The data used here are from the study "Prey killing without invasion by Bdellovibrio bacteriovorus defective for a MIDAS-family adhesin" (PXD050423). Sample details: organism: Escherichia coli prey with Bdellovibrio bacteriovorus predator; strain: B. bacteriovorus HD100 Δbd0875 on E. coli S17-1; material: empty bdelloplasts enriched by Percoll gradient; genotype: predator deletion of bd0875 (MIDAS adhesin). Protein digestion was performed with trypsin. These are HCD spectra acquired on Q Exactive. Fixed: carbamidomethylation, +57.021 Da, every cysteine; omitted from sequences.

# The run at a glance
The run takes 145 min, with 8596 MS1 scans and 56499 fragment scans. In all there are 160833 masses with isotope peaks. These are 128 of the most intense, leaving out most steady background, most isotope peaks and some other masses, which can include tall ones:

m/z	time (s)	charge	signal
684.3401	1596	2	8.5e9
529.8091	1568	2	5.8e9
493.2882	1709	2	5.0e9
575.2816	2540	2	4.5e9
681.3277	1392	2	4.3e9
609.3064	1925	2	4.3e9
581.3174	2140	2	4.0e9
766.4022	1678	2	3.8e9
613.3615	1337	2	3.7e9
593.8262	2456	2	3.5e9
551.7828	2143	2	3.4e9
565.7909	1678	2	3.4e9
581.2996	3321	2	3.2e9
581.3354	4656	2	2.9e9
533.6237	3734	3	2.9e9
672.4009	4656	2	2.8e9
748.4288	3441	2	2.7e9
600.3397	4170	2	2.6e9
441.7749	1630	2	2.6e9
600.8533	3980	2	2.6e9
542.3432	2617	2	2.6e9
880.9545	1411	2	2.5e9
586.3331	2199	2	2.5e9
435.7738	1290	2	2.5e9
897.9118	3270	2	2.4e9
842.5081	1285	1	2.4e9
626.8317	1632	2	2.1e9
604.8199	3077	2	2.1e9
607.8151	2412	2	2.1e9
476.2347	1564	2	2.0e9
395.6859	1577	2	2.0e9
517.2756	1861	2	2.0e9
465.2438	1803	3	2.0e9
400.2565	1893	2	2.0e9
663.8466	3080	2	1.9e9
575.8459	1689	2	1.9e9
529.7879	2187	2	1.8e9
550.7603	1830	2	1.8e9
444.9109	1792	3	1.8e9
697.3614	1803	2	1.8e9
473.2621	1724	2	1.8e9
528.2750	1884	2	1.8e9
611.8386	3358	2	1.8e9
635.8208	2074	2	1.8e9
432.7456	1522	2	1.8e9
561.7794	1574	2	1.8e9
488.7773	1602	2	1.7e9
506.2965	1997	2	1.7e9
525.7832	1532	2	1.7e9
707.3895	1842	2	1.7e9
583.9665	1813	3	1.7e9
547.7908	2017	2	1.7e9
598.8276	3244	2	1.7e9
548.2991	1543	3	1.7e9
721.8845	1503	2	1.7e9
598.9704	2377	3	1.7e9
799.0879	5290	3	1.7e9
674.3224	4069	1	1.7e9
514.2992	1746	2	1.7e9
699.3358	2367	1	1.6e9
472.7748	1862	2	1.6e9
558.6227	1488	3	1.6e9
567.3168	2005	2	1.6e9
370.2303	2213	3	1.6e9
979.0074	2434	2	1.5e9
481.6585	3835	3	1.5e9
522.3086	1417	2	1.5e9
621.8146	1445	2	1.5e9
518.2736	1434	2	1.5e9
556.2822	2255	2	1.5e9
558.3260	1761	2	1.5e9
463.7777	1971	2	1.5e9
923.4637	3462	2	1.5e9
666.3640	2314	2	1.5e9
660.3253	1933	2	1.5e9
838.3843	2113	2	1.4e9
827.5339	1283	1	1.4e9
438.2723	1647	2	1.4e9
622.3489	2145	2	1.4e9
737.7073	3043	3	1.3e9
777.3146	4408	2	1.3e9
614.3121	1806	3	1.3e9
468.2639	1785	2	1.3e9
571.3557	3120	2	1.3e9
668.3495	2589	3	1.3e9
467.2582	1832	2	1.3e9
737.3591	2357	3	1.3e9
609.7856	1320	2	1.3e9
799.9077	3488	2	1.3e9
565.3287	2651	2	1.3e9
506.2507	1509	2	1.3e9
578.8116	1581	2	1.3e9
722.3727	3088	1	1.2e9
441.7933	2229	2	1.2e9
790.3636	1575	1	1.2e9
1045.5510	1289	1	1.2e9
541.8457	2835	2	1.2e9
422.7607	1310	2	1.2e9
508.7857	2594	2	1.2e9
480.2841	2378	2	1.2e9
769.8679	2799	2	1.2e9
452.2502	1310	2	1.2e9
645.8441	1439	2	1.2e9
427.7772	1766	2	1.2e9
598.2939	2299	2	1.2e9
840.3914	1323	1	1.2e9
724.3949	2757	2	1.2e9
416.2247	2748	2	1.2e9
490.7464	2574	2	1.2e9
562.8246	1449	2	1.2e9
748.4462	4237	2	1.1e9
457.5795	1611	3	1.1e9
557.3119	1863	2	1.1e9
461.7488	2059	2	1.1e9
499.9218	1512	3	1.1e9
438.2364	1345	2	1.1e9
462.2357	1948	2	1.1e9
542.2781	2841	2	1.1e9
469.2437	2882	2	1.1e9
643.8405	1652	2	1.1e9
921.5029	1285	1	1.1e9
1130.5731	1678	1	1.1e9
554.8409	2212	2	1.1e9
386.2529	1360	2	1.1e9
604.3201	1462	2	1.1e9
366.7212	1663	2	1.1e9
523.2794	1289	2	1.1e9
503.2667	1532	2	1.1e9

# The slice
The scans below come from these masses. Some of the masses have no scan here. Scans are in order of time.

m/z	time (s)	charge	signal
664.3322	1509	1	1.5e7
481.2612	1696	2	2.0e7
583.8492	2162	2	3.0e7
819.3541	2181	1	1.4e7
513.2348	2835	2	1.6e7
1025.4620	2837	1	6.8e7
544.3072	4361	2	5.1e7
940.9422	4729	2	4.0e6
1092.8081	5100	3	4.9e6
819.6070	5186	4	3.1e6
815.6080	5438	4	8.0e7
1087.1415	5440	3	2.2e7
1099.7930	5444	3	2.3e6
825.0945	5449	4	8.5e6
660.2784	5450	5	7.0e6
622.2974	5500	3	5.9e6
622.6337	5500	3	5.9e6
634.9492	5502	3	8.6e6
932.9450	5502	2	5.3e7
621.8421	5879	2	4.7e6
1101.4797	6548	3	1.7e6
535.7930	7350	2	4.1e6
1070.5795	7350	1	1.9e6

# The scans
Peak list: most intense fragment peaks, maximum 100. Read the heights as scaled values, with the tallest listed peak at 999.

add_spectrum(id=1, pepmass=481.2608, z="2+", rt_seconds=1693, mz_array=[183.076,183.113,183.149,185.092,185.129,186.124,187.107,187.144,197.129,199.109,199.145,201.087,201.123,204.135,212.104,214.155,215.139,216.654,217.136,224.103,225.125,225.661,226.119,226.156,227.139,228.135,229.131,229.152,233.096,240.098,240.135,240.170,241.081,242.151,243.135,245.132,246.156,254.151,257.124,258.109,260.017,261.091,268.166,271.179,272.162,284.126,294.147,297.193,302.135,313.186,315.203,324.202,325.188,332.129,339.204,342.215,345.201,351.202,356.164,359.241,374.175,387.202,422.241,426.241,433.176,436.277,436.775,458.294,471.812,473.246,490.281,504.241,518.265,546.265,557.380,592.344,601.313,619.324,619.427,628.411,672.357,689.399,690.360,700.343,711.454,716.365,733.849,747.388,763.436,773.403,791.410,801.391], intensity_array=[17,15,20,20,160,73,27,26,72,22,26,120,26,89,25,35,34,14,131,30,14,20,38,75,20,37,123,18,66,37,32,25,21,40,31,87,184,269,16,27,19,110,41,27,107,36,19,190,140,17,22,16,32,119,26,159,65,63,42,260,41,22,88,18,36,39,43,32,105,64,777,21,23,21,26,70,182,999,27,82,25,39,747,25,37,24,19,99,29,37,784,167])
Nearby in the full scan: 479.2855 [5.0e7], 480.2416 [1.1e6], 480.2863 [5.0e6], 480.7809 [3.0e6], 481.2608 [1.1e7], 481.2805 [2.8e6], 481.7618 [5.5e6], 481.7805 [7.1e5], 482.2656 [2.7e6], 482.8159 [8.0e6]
Fragment annotation:
  246.156 y2
  359.241 y3
  490.281 y4
  619.324 y5
  690.360 y6
  791.410 y7
  272.162 b3
  716.365 b7
  229.131 y2-17
  342.215 y3-17
  601.313 y5-18
  672.357 y6-18
  773.403 y7-18
  387.202 y7-18^2
  254.151 b3-18
  325.188 b4-18
  183.076 int. AE-18
  185.129 int. LA
  187.144 int. LT-28
  197.129 int. LT-18
  201.087 int. AE
  215.139 int. LT
  217.136 int. ML-28
  233.096 int. EM-28
  245.132 int. ML
  261.091 int. EM
  284.126 int. TAE-18
  302.135 int. TAE
  332.129 int. AEM
  356.164 int. EML-18
  374.175 int. EML
  433.176 int. TAEM
What it could be:
  GLTAEMLAR (0.99)

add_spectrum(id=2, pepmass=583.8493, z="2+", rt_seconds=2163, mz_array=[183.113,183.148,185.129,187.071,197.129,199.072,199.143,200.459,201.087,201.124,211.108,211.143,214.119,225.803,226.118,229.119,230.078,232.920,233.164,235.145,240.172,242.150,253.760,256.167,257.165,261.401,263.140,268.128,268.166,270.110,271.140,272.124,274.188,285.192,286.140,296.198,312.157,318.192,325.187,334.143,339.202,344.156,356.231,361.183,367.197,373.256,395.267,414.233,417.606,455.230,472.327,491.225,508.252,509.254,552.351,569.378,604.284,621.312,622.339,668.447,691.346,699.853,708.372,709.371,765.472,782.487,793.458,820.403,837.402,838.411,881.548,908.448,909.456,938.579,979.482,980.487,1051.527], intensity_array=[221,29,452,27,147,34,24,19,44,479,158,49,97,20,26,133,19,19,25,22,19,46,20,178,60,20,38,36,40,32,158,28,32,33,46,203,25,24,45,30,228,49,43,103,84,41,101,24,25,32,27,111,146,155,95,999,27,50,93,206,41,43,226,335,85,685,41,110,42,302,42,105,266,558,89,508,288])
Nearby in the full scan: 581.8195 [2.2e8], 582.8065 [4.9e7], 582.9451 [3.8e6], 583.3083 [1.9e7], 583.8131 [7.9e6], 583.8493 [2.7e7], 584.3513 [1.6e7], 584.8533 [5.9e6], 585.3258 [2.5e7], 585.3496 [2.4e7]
Fragment annotation:
  274.188 y2
  373.256 y3
  472.327 y4
  569.378 y5
  285.192 y5^2
  668.447 y6
  782.487 y7
  938.579 y9
  229.119 b2
  286.140 b3
  356.231 y3-17
  552.351 y5-17
  211.108 b2-18
  268.128 b3-18
  367.197 b4-18
  201.124 a2
  197.129 int. VP
  199.143 int. VV
  214.119 int. VN
  256.167 int. VGV
  271.140 int. GVN
  296.198 int. VPV
  395.267 int. VPVV
What it could be:
  EVGVNVPVVVR (0.99)

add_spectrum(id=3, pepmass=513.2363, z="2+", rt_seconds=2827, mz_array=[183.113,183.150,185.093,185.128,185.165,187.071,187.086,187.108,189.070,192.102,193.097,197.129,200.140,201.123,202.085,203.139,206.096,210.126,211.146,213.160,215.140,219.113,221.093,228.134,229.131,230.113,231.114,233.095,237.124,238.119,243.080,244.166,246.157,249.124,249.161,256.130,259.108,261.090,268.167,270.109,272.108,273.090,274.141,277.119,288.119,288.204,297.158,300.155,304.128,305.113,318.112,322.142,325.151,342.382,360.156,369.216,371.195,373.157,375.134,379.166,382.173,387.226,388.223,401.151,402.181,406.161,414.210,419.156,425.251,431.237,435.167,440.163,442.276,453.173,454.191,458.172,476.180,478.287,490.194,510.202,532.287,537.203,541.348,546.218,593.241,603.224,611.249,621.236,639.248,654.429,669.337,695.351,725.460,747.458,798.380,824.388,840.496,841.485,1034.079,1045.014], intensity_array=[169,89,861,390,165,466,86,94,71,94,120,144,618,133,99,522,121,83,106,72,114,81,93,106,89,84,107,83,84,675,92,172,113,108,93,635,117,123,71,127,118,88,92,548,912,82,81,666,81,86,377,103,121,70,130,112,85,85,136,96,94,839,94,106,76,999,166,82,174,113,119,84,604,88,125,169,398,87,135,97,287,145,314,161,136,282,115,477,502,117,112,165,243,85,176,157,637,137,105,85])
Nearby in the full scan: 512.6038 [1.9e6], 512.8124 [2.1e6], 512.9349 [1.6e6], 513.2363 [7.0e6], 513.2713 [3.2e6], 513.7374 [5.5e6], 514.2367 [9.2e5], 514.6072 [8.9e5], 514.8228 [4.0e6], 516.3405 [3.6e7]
Fragment annotation:
  203.139 y2
  387.226 y4
  288.119 b3
  419.156 b4
  476.180 b5
  639.248 b6
  185.128 y2-18
  369.216 y4-18
  532.287 y5-18
  270.109 b3-18
  401.151 b4-18
  458.172 b5-18
  621.236 b6-18
  611.249 a6
  238.119 int. PSA-18
  256.130 int. PSA
  318.112 int. GEM
  375.134 int. GEMG
What it could be:
  TGEMGYPSAL (0.98)

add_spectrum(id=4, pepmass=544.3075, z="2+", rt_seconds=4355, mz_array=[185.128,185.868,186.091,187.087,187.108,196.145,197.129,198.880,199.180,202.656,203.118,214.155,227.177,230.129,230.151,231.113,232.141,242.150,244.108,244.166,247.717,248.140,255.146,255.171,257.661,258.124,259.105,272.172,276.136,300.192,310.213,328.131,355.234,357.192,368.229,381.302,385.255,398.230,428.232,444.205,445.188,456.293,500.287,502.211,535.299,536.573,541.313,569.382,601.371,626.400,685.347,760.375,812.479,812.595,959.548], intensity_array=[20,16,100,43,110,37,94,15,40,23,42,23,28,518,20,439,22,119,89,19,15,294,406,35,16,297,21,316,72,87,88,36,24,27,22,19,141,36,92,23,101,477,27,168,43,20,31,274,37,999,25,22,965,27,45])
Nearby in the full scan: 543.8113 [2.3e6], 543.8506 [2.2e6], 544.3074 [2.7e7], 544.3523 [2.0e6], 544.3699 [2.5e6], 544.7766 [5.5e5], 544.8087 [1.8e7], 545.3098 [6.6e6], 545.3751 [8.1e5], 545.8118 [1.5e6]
Fragment annotation:
  272.172 y2
  385.255 y3
  456.293 y4
  569.382 y5
  626.400 y6
  812.479 y7
  959.548 y8
  276.136 b2
  255.146 y2-17
  368.229 y3-17
  398.230 y7-17^2
  258.124 b2-18
  259.105 b2-17
  444.205 b3-18
  445.188 b3-17
  502.211 b4-17
  685.347 b6-18
  248.140 a2
  535.299 p-18^2
  185.128 int. IA
  242.150 int. GIA
  244.108 int. WG
  355.234 int. GIAL
  357.192 int. WGI
  428.232 int. WGIA
What it could be:
  QFWGIALPR (0.99)

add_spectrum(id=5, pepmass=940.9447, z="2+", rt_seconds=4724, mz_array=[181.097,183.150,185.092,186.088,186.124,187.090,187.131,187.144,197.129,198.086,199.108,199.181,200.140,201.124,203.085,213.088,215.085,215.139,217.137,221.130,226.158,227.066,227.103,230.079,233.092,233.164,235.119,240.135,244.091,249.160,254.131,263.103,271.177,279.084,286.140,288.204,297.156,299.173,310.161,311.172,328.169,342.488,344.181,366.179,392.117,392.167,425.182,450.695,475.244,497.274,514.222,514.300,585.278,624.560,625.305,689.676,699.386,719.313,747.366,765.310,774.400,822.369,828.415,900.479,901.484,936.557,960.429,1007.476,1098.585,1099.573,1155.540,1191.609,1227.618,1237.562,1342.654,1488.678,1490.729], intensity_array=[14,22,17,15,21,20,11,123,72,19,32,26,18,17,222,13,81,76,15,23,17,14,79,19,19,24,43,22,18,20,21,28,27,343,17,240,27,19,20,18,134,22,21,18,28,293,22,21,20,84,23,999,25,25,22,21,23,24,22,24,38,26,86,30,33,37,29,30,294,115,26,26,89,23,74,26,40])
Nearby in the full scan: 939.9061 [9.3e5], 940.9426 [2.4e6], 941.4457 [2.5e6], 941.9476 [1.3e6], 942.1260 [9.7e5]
Fragment annotation:
  288.204 y2
  514.300 y4
  900.479 y8
  1098.585 y10
  1227.618 y11
  1342.654 y12
  279.084 b2
  392.167 b3
  271.177 y2-17
  497.274 y4-17
  215.085 b2-64
  328.169 b3-64
  719.313 b6-64
  181.097 int. PT-18
  185.092 int. DP-28
  199.108 int. PT
  213.088 int. DP
  227.103 int. EP
  263.103 int. FD
  286.140 int. PTS
  901.484 y8 iso1
What it could be:
  M[Oxidation]MLFDEPTSALDPELR (0.55)
  MM[Oxidation]LFDEPTSALDPELR (0.45)
The peaks do not settle the modification site.

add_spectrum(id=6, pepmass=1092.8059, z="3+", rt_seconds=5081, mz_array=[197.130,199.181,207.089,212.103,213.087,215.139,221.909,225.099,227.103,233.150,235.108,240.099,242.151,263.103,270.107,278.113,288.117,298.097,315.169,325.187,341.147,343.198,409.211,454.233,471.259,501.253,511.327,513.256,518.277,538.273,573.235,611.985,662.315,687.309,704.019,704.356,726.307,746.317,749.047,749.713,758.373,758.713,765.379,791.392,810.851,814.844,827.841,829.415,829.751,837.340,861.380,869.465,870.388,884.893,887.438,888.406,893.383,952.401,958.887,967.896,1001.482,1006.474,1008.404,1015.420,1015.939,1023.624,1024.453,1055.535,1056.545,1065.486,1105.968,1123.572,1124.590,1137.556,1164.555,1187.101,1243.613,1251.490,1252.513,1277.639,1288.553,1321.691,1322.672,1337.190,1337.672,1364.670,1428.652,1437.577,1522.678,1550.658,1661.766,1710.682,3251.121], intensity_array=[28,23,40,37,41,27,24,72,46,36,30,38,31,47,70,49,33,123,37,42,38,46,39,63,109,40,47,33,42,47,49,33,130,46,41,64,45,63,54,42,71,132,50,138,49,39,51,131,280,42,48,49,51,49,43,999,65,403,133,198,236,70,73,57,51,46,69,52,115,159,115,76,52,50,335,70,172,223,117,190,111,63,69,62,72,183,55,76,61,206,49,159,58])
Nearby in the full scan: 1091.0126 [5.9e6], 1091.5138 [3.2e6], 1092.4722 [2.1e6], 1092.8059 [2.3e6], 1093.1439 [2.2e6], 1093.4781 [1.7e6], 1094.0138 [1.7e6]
Fragment annotation:
  212.103 y3^2
  726.307 y6
  952.401 y8
  1065.486 y9
  1428.652 y12
  263.103 b2
  893.383 b7
  1008.404 b8
  1251.490 b10
  1437.577 b11
  1550.658 b12
  1710.682 b13
  967.896 b15^2
  1105.968 b17^2
  837.340 y7-18
  888.406 y8-64
  1001.482 y9-64
  1164.555 y10-64
  1277.639 y11-64
  662.315 y11-18^2
  1364.670 y12-64
  1661.766 y14-64
  958.887 b15-18^2
  1015.420 b16-18^2
  235.108 a2
What it could be:
  FDFPDRDDENWLCHSLYLPESESM[Oxidation]TR isolated at M+1 (0.99)

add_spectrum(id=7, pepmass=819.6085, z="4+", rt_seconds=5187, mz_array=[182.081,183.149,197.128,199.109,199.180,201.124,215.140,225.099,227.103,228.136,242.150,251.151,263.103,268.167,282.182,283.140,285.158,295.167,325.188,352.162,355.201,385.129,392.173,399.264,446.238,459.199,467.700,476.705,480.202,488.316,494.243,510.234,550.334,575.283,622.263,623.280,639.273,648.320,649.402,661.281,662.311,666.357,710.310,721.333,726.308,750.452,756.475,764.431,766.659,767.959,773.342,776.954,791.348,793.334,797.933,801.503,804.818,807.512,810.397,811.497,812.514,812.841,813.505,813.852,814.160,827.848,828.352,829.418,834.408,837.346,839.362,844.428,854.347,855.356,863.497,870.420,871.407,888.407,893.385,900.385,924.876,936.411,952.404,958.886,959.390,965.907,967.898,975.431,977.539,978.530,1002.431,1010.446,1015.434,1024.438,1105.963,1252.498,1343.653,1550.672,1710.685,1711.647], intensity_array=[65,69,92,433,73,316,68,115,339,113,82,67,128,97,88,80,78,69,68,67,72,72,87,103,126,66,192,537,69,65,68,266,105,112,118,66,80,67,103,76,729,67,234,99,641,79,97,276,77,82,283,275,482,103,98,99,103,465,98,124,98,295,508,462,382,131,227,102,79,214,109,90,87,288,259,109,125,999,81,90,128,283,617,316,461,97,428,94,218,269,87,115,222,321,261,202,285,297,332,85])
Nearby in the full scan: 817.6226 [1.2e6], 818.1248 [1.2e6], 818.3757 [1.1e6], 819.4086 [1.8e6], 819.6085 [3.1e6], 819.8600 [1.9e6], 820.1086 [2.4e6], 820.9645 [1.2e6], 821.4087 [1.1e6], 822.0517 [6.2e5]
Fragment annotation:
  510.234 y4
  639.273 y5
  726.308 y6
  855.356 y7
  952.404 y8
  476.705 y8^2
  263.103 b2
  622.263 b5
  893.385 b7
  1550.672 b12
  1710.685 b13
  967.898 b15^2
  1024.438 b16^2
  1105.963 b17^2
  446.238 y4-64
  575.283 y5-64
  791.348 y7-64
  837.346 y7-18
  888.407 y8-64
  467.700 y8-18^2
  662.311 y11-18^2
  958.886 b15-18^2
  959.390 b15-17^2
  1015.434 b16-18^2
  385.129 int. CHS
What it could be:
  FDFPDRDDENWLCHSLYLPESESM[Oxidation]TR (0.99)

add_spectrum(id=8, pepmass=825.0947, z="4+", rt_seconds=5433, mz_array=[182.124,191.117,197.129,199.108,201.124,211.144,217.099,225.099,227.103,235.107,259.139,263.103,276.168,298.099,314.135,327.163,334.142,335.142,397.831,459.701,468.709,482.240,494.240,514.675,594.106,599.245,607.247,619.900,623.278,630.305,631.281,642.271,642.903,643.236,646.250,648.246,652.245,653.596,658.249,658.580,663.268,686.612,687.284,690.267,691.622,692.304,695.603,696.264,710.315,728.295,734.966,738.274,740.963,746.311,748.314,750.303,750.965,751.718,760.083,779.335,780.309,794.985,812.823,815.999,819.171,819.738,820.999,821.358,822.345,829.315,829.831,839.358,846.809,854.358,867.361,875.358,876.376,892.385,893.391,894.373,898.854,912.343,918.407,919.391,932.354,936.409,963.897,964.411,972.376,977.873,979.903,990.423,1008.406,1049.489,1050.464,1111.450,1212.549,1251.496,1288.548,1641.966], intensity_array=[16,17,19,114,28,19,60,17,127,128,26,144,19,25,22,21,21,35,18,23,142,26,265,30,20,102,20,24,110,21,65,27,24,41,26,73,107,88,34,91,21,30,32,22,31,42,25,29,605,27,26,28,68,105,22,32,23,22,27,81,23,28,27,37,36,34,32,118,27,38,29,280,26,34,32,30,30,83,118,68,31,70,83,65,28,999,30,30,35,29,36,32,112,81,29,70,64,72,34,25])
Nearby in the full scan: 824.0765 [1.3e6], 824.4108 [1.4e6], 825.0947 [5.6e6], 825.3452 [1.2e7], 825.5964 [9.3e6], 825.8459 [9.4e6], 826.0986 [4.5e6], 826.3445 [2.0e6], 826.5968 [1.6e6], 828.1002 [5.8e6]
Fragment annotation:
  276.168 y2
  494.240 y4
  623.278 y5
  710.315 y6
  839.358 y7
  936.409 y8
  468.709 y8^2
  1049.489 y9
  1212.549 y10
  263.103 b2
  893.391 b7
  1008.406 b8
  738.274 b11^2
  658.249 b15^3
  750.303 b17^3
  259.139 y2-17
  692.304 y6-18
  821.358 y7-18
  822.345 y7-17
  918.407 y8-18
  919.391 y8-17
  459.701 y8-18^2
  1251.496 y20-18^2
  875.358 b7-18
  977.873 b15-18^2
  235.107 a2
  199.108 int. PE-28
  201.124 int. SL
  211.144 int. LP
  225.099 int. HS
  227.103 int. PE
  298.099 int. CH
  314.135 int. PES
  599.245 int. PDRDD
What it could be:
  FDFPDRDDENWLCHSLYLPESESMTR plus a calcium ion in place of two protons (+37.947 Da), site not determined (0.90)

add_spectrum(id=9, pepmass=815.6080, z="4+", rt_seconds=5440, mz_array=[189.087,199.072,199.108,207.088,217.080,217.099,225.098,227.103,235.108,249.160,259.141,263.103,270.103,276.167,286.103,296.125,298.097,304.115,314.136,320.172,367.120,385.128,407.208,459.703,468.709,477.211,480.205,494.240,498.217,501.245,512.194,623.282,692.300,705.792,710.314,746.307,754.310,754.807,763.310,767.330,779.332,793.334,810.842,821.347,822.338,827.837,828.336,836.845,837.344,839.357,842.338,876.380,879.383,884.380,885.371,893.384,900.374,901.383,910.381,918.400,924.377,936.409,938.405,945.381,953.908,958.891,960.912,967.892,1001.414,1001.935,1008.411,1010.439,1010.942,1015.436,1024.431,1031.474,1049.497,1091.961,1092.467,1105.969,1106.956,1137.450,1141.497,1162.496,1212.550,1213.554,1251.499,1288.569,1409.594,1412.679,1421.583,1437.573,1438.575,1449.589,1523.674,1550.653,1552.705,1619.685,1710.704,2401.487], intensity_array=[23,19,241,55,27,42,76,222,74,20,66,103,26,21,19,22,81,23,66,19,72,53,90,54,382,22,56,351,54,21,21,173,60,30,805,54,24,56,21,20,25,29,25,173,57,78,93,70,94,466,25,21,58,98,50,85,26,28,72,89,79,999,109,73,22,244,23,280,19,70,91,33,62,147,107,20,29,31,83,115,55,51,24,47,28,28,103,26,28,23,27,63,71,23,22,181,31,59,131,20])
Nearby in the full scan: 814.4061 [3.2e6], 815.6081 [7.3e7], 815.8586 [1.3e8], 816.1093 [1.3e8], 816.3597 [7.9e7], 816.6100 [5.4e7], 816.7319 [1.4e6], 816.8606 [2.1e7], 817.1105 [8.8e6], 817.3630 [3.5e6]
Against scan 7, the neutral mass is about 16.00 Da lighter. The peaks in common include that scan's b2, b7, b12, b13, b15^2, b16^2 and b17^2. Moved by the same mass: scan 7's y4 to 494.240, y5 to 623.282, y6 to 710.314, y7 to 839.357, y8 to 936.409.
Fragment annotation:
  276.167 y2
  407.208 y3
  494.240 y4
  623.282 y5
  710.314 y6
  839.357 y7
  936.409 y8
  468.709 y8^2
  1049.497 y9
  1212.550 y10
  1412.679 y12
  918.400 y22^3
  263.103 b2
  893.384 b7
  1008.411 b8
  1137.450 b9
  1251.499 b10
  1437.573 b11
  1550.653 b12
  1710.704 b13
  924.377 b14^2
  967.892 b15^2
  1024.431 b16^2
  1105.969 b17^2
  259.141 y2-17
  477.211 y4-17
  692.300 y6-18
  821.347 y7-18
  822.338 y7-17
  459.703 y8-18^2
  1031.474 y9-18
  958.891 b15-18^2
  1015.436 b16-18^2
  235.108 a2
  189.087 int. ES-28
  199.072 int. ES-18
  199.108 int. PE-28
  207.088 int. HS-18
  217.080 int. ES
  225.098 int. HS
  227.103 int. PE
  270.103 int. CH-28
  286.103 int. SES-18
  296.125 int. PES-18
  298.097 int. CH
  304.115 int. SES
  314.136 int. PES
  367.120 int. CHS-18
  385.128 int. CHS
  498.217 int. LCHS
  501.245 int. HSLY
  1213.554 y10 iso1
  1438.575 b11 iso1
What it could be:
  FDFPDRDDENWLCHSLYLPESESMTR (0.99)

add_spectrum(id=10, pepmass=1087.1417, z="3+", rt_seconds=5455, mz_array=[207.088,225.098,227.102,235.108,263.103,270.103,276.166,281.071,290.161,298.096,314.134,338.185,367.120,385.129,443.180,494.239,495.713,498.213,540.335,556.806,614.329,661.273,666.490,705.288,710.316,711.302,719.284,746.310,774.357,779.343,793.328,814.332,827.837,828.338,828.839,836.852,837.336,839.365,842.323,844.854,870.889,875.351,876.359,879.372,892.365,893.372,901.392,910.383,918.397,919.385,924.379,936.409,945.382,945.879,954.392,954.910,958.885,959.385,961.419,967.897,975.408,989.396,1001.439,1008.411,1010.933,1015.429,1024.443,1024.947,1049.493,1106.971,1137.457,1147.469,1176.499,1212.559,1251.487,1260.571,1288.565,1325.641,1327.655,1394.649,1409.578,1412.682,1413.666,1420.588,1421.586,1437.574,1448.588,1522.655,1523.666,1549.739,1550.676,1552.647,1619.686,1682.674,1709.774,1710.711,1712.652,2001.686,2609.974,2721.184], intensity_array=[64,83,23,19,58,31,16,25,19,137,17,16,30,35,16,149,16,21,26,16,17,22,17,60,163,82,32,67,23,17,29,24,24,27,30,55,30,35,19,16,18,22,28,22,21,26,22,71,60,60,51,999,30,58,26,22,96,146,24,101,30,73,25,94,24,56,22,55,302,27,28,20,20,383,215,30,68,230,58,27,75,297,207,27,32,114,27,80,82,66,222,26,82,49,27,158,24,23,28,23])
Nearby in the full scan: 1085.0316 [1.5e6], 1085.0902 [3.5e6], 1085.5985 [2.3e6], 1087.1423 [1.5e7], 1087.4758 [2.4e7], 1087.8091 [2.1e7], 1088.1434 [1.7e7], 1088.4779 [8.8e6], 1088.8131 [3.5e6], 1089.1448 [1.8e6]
Same neutral mass as scan 9, in a different charge state and at about the same time. Shared peaks include that scan's y2, y4, y6, y7, y8, y9, y10 and y12.
Fragment annotation:
  276.166 y2
  494.239 y4
  710.316 y6
  839.365 y7
  936.409 y8
  1049.493 y9
  1212.559 y10
  1325.641 y11
  1412.682 y12
  1549.739 y13
  1709.774 y14
  263.103 b2
  893.372 b7
  1008.411 b8
  1137.457 b9
  1251.487 b10
  1437.574 b11
  719.284 b11^2
  1550.676 b12
  1710.711 b13
  924.379 b14^2
  967.897 b15^2
  1024.443 b16^2
  918.397 y8-18
  919.385 y8-17
  1394.649 y12-18
  876.359 b7-17
  958.885 b15-18^2
  959.385 b15-17^2
  1015.429 b16-18^2
  235.108 a2
  1409.578 a11
  207.088 int. HS-18
  225.098 int. HS
  227.102 int. PE
  270.103 int. CH-28
  298.096 int. CH
  314.134 int. PES
  338.185 int. HSL
  367.120 int. CHS-18
  385.129 int. CHS
  443.180 int. PESE
  498.213 int. LCHS
What it could be:
  FDFPDRDDENWLCHSLYLPESESMTR (0.99)

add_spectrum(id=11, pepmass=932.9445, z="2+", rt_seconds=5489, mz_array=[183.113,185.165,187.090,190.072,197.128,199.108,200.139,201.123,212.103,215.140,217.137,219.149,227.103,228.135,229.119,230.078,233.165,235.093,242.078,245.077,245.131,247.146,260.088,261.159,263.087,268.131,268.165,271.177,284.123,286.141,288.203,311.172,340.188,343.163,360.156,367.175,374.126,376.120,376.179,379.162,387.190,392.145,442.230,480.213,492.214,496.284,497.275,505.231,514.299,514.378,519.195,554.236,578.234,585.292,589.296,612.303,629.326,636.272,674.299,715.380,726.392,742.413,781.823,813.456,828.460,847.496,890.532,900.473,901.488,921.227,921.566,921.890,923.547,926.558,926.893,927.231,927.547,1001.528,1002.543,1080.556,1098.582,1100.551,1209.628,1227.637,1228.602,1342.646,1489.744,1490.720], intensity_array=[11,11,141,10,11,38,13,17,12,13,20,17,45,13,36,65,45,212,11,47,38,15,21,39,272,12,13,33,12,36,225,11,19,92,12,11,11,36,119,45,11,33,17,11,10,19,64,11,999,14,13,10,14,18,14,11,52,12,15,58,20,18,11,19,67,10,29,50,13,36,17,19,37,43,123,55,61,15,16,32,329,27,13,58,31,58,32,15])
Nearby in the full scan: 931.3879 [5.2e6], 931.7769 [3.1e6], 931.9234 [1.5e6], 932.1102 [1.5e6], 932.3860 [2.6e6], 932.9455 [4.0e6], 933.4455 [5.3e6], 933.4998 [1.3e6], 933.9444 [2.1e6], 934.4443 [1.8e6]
Fragment annotation:
  288.203 y2
  514.299 y4
  629.326 y5
  742.413 y6
  813.456 y7
  900.473 y8
  1001.528 y9
  1098.582 y10
  1227.637 y11
  1342.646 y12
  1489.744 y13
  263.087 b2
  376.179 b3
  271.177 y2-17
  496.284 y4-18
  497.275 y4-17
  612.303 y5-17
  442.230 y8-17^2
  1080.556 y10-18
  1209.628 y11-18
  245.077 b2-18
  505.231 b4-18
  235.093 a2
  199.108 int. PT
  201.123 int. LD-28
  217.137 int. ML-28
  227.103 int. EP
  229.119 int. LD
  233.165 int. LF-28
  245.131 int. ML
  261.159 int. LF
  268.131 int. PTS-18
  286.141 int. PTS
  340.188 int. PEL
  387.190 int. SALD
  392.145 int. FDE
  585.292 int. PTSALD
What it could be:
  MMLFDEPTSALDPELR (0.99)

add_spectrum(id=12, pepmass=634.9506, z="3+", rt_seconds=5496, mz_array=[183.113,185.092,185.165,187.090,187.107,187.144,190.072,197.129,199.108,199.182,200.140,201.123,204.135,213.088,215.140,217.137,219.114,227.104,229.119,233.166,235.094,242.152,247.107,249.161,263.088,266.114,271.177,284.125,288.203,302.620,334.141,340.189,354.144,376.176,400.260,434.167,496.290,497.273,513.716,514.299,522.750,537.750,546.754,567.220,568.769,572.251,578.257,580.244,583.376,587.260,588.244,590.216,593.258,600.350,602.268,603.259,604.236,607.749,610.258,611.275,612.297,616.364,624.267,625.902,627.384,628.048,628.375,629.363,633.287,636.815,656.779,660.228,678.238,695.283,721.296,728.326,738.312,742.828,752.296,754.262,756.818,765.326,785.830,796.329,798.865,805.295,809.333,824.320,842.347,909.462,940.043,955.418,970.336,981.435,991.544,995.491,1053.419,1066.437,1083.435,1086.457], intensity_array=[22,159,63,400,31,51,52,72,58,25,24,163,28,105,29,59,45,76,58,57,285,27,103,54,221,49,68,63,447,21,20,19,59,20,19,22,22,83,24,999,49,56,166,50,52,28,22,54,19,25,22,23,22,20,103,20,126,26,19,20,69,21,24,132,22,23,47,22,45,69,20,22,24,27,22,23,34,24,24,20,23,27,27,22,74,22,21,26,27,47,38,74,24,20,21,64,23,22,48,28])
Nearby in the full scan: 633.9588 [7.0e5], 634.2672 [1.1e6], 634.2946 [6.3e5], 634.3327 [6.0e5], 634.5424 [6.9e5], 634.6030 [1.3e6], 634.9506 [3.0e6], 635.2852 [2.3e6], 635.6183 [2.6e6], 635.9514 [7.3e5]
Fragment annotation:
  288.203 y2
  514.299 y4
  334.141 y5^2
  568.769 y10^2
  633.287 y11^2
  263.088 b2
  376.176 b3
  271.177 y2-17
  496.290 y4-18
  497.273 y4-17
  235.094 a2
  340.189 int. PEL
What it could be:
  MMLFDEPTSALDPELR + a potassium ion in place of a proton (+37.956 Da) (site open) (0.35)

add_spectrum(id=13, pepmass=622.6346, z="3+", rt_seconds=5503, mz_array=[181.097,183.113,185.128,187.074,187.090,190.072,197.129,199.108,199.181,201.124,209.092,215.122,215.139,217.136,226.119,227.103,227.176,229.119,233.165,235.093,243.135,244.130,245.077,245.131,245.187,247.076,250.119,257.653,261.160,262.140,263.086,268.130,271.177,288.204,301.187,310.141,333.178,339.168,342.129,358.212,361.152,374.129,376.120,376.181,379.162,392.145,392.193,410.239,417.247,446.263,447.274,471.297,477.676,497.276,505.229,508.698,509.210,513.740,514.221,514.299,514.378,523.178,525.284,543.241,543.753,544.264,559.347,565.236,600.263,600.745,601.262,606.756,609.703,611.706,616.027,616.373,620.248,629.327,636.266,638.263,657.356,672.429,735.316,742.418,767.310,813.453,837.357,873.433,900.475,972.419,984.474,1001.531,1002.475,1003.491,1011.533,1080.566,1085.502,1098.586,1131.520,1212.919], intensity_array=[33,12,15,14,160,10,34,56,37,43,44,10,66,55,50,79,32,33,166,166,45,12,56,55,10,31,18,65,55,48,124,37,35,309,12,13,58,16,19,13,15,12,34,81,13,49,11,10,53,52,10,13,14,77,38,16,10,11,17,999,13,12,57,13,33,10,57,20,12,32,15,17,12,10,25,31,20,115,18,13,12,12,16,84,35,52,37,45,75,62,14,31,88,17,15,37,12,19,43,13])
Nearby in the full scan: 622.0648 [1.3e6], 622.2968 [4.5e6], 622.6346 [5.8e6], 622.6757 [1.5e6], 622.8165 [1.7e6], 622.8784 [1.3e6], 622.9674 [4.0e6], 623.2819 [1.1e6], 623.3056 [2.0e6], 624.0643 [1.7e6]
Fragment annotation:
  288.204 y2
  417.247 y3
  514.299 y4
  257.653 y4^2
  629.327 y5
  742.418 y6
  813.453 y7
  900.475 y8
  1001.531 y9
  1098.586 y10
  263.086 b2
  638.263 b5
  767.310 b6
  271.177 y2-17
  497.276 y4-17
  1080.566 y10-18
  245.077 b2-18
  505.229 b4-18
  235.093 a2
  181.097 int. PT-18
  185.128 int. AL
  199.108 int. PT
  201.124 int. LD-28
  209.092 int. EP-18
  215.139 int. EL-28
  217.136 int. ML-28
  227.103 int. EP
  229.119 int. LD
  233.165 int. LF-28
  243.135 int. EL
  245.131 int. ML
  261.160 int. LF
  342.129 int. DEP
  392.145 int. FDE
What it could be:
  MMLFDEPTSALDPELR isolated at M+1 (0.99)

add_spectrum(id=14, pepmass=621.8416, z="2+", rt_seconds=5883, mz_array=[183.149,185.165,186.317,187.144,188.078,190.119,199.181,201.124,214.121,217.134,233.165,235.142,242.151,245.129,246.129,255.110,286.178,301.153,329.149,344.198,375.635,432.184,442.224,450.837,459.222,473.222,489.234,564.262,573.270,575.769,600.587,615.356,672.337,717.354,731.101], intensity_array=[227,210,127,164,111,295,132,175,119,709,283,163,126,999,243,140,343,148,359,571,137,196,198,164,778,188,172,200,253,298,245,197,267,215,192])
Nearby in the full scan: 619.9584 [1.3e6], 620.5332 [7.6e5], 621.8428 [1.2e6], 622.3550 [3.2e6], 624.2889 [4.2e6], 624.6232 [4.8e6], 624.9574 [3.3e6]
Fragment annotation: no assignments
What it could be: no reliable match

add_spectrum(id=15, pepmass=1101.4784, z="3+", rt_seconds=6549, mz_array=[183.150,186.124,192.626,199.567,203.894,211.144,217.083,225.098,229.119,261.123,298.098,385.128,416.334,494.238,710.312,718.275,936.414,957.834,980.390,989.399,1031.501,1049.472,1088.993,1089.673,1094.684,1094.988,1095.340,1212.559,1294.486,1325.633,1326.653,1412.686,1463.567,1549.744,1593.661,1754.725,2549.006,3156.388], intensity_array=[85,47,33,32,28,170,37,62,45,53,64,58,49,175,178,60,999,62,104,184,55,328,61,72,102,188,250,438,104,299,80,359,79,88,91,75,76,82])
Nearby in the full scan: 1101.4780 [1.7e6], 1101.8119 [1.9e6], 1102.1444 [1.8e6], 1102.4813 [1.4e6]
Fragment annotation:
  494.238 y4
  710.312 y6
  936.414 y8
  1212.559 y10
  1325.633 y11
  1412.686 y12
  1549.744 y13
  1294.486 b10
  1593.661 b12
  989.399 b15^2
  1031.501 y9-18
  1463.567 b11-17
  980.390 b15-18^2
  183.150 int. LP-28
  211.144 int. LP
  217.083 int. ES
  225.098 int. HS
  298.098 int. CH
  385.128 int. CHS
What it could be:
  [Carbamyl]-FDFPDRDDENWLCHSLYLPESESMTR (0.30)

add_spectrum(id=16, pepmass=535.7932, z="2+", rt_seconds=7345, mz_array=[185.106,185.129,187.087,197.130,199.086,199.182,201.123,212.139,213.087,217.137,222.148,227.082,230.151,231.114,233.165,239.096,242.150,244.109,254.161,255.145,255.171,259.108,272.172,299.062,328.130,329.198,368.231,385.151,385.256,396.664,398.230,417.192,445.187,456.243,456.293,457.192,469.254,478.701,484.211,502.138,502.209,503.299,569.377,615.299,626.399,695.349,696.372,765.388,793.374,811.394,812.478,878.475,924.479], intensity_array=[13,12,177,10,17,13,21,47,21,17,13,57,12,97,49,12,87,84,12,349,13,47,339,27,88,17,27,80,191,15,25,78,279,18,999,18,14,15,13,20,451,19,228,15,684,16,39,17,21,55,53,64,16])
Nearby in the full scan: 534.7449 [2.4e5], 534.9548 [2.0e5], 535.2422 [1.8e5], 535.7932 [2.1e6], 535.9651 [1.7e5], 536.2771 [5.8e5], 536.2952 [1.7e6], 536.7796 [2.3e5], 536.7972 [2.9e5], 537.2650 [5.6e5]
Against scan 4, this peptide measures about 17.03 Da lighter. Shared peaks include scan 4's y2, y3, y4, y5, y6 and y7. Shifted by that mass: scan 4's b2 to 259.108.
Fragment annotation:
  272.172 y2
  385.256 y3
  456.293 y4
  569.377 y5
  626.399 y6
  812.478 y7
  259.108 b2
  445.187 b3
  502.209 b4
  615.299 b5
  254.161 y2-18
  255.145 y2-17
  368.231 y3-17
  398.230 y7-17^2
  231.114 a2
  417.192 a3
  185.129 int. IA
  242.150 int. GIA
  244.109 int. WG
What it could be:
  [Gln->pyro-Glu]-QFWGIALPR (0.99)

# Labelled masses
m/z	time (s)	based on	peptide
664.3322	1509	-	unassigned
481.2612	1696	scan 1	GLTAEMLAR
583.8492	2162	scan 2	EVGVNVPVVVR
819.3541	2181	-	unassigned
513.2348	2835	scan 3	TGEMGYPSAL
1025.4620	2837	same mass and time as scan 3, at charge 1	TGEMGYPSAL
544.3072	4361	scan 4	QFWGIALPR
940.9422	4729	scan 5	M[Oxidation]MLFDEPTSALDPELR (site uncertain)
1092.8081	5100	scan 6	FDFPDRDDENWLCHSLYLPESESM[Oxidation]TR isolated at M+1
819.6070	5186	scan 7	FDFPDRDDENWLCHSLYLPESESM[Oxidation]TR
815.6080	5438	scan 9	FDFPDRDDENWLCHSLYLPESESMTR
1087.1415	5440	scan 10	FDFPDRDDENWLCHSLYLPESESMTR
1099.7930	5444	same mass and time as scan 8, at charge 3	FDFPDRDDENWLCHSLYLPESESMTR and a calcium ion in place of two protons (+37.947 Da), position not fixed by the fragments
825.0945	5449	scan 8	FDFPDRDDENWLCHSLYLPESESMTR plus a calcium ion in place of two protons (+37.947 Da), site not determined
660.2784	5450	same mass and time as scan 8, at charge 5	FDFPDRDDENWLCHSLYLPESESMTR + a calcium ion in place of two protons (+37.947 Da) (site open)
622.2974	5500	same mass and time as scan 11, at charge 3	MMLFDEPTSALDPELR
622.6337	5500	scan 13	MMLFDEPTSALDPELR isolated at M+1
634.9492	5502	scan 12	MMLFDEPTSALDPELR plus a potassium ion in place of a proton (+37.956 Da), site not determined (only a guess)
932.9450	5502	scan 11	MMLFDEPTSALDPELR
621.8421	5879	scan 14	unassigned
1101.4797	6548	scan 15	[Carbamyl]-FDFPDRDDENWLCHSLYLPESESMTR (only a guess)
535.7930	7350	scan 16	[Gln->pyro-Glu]-QFWGIALPR
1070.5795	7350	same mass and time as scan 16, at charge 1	[Gln->pyro-Glu]-QFWGIALPR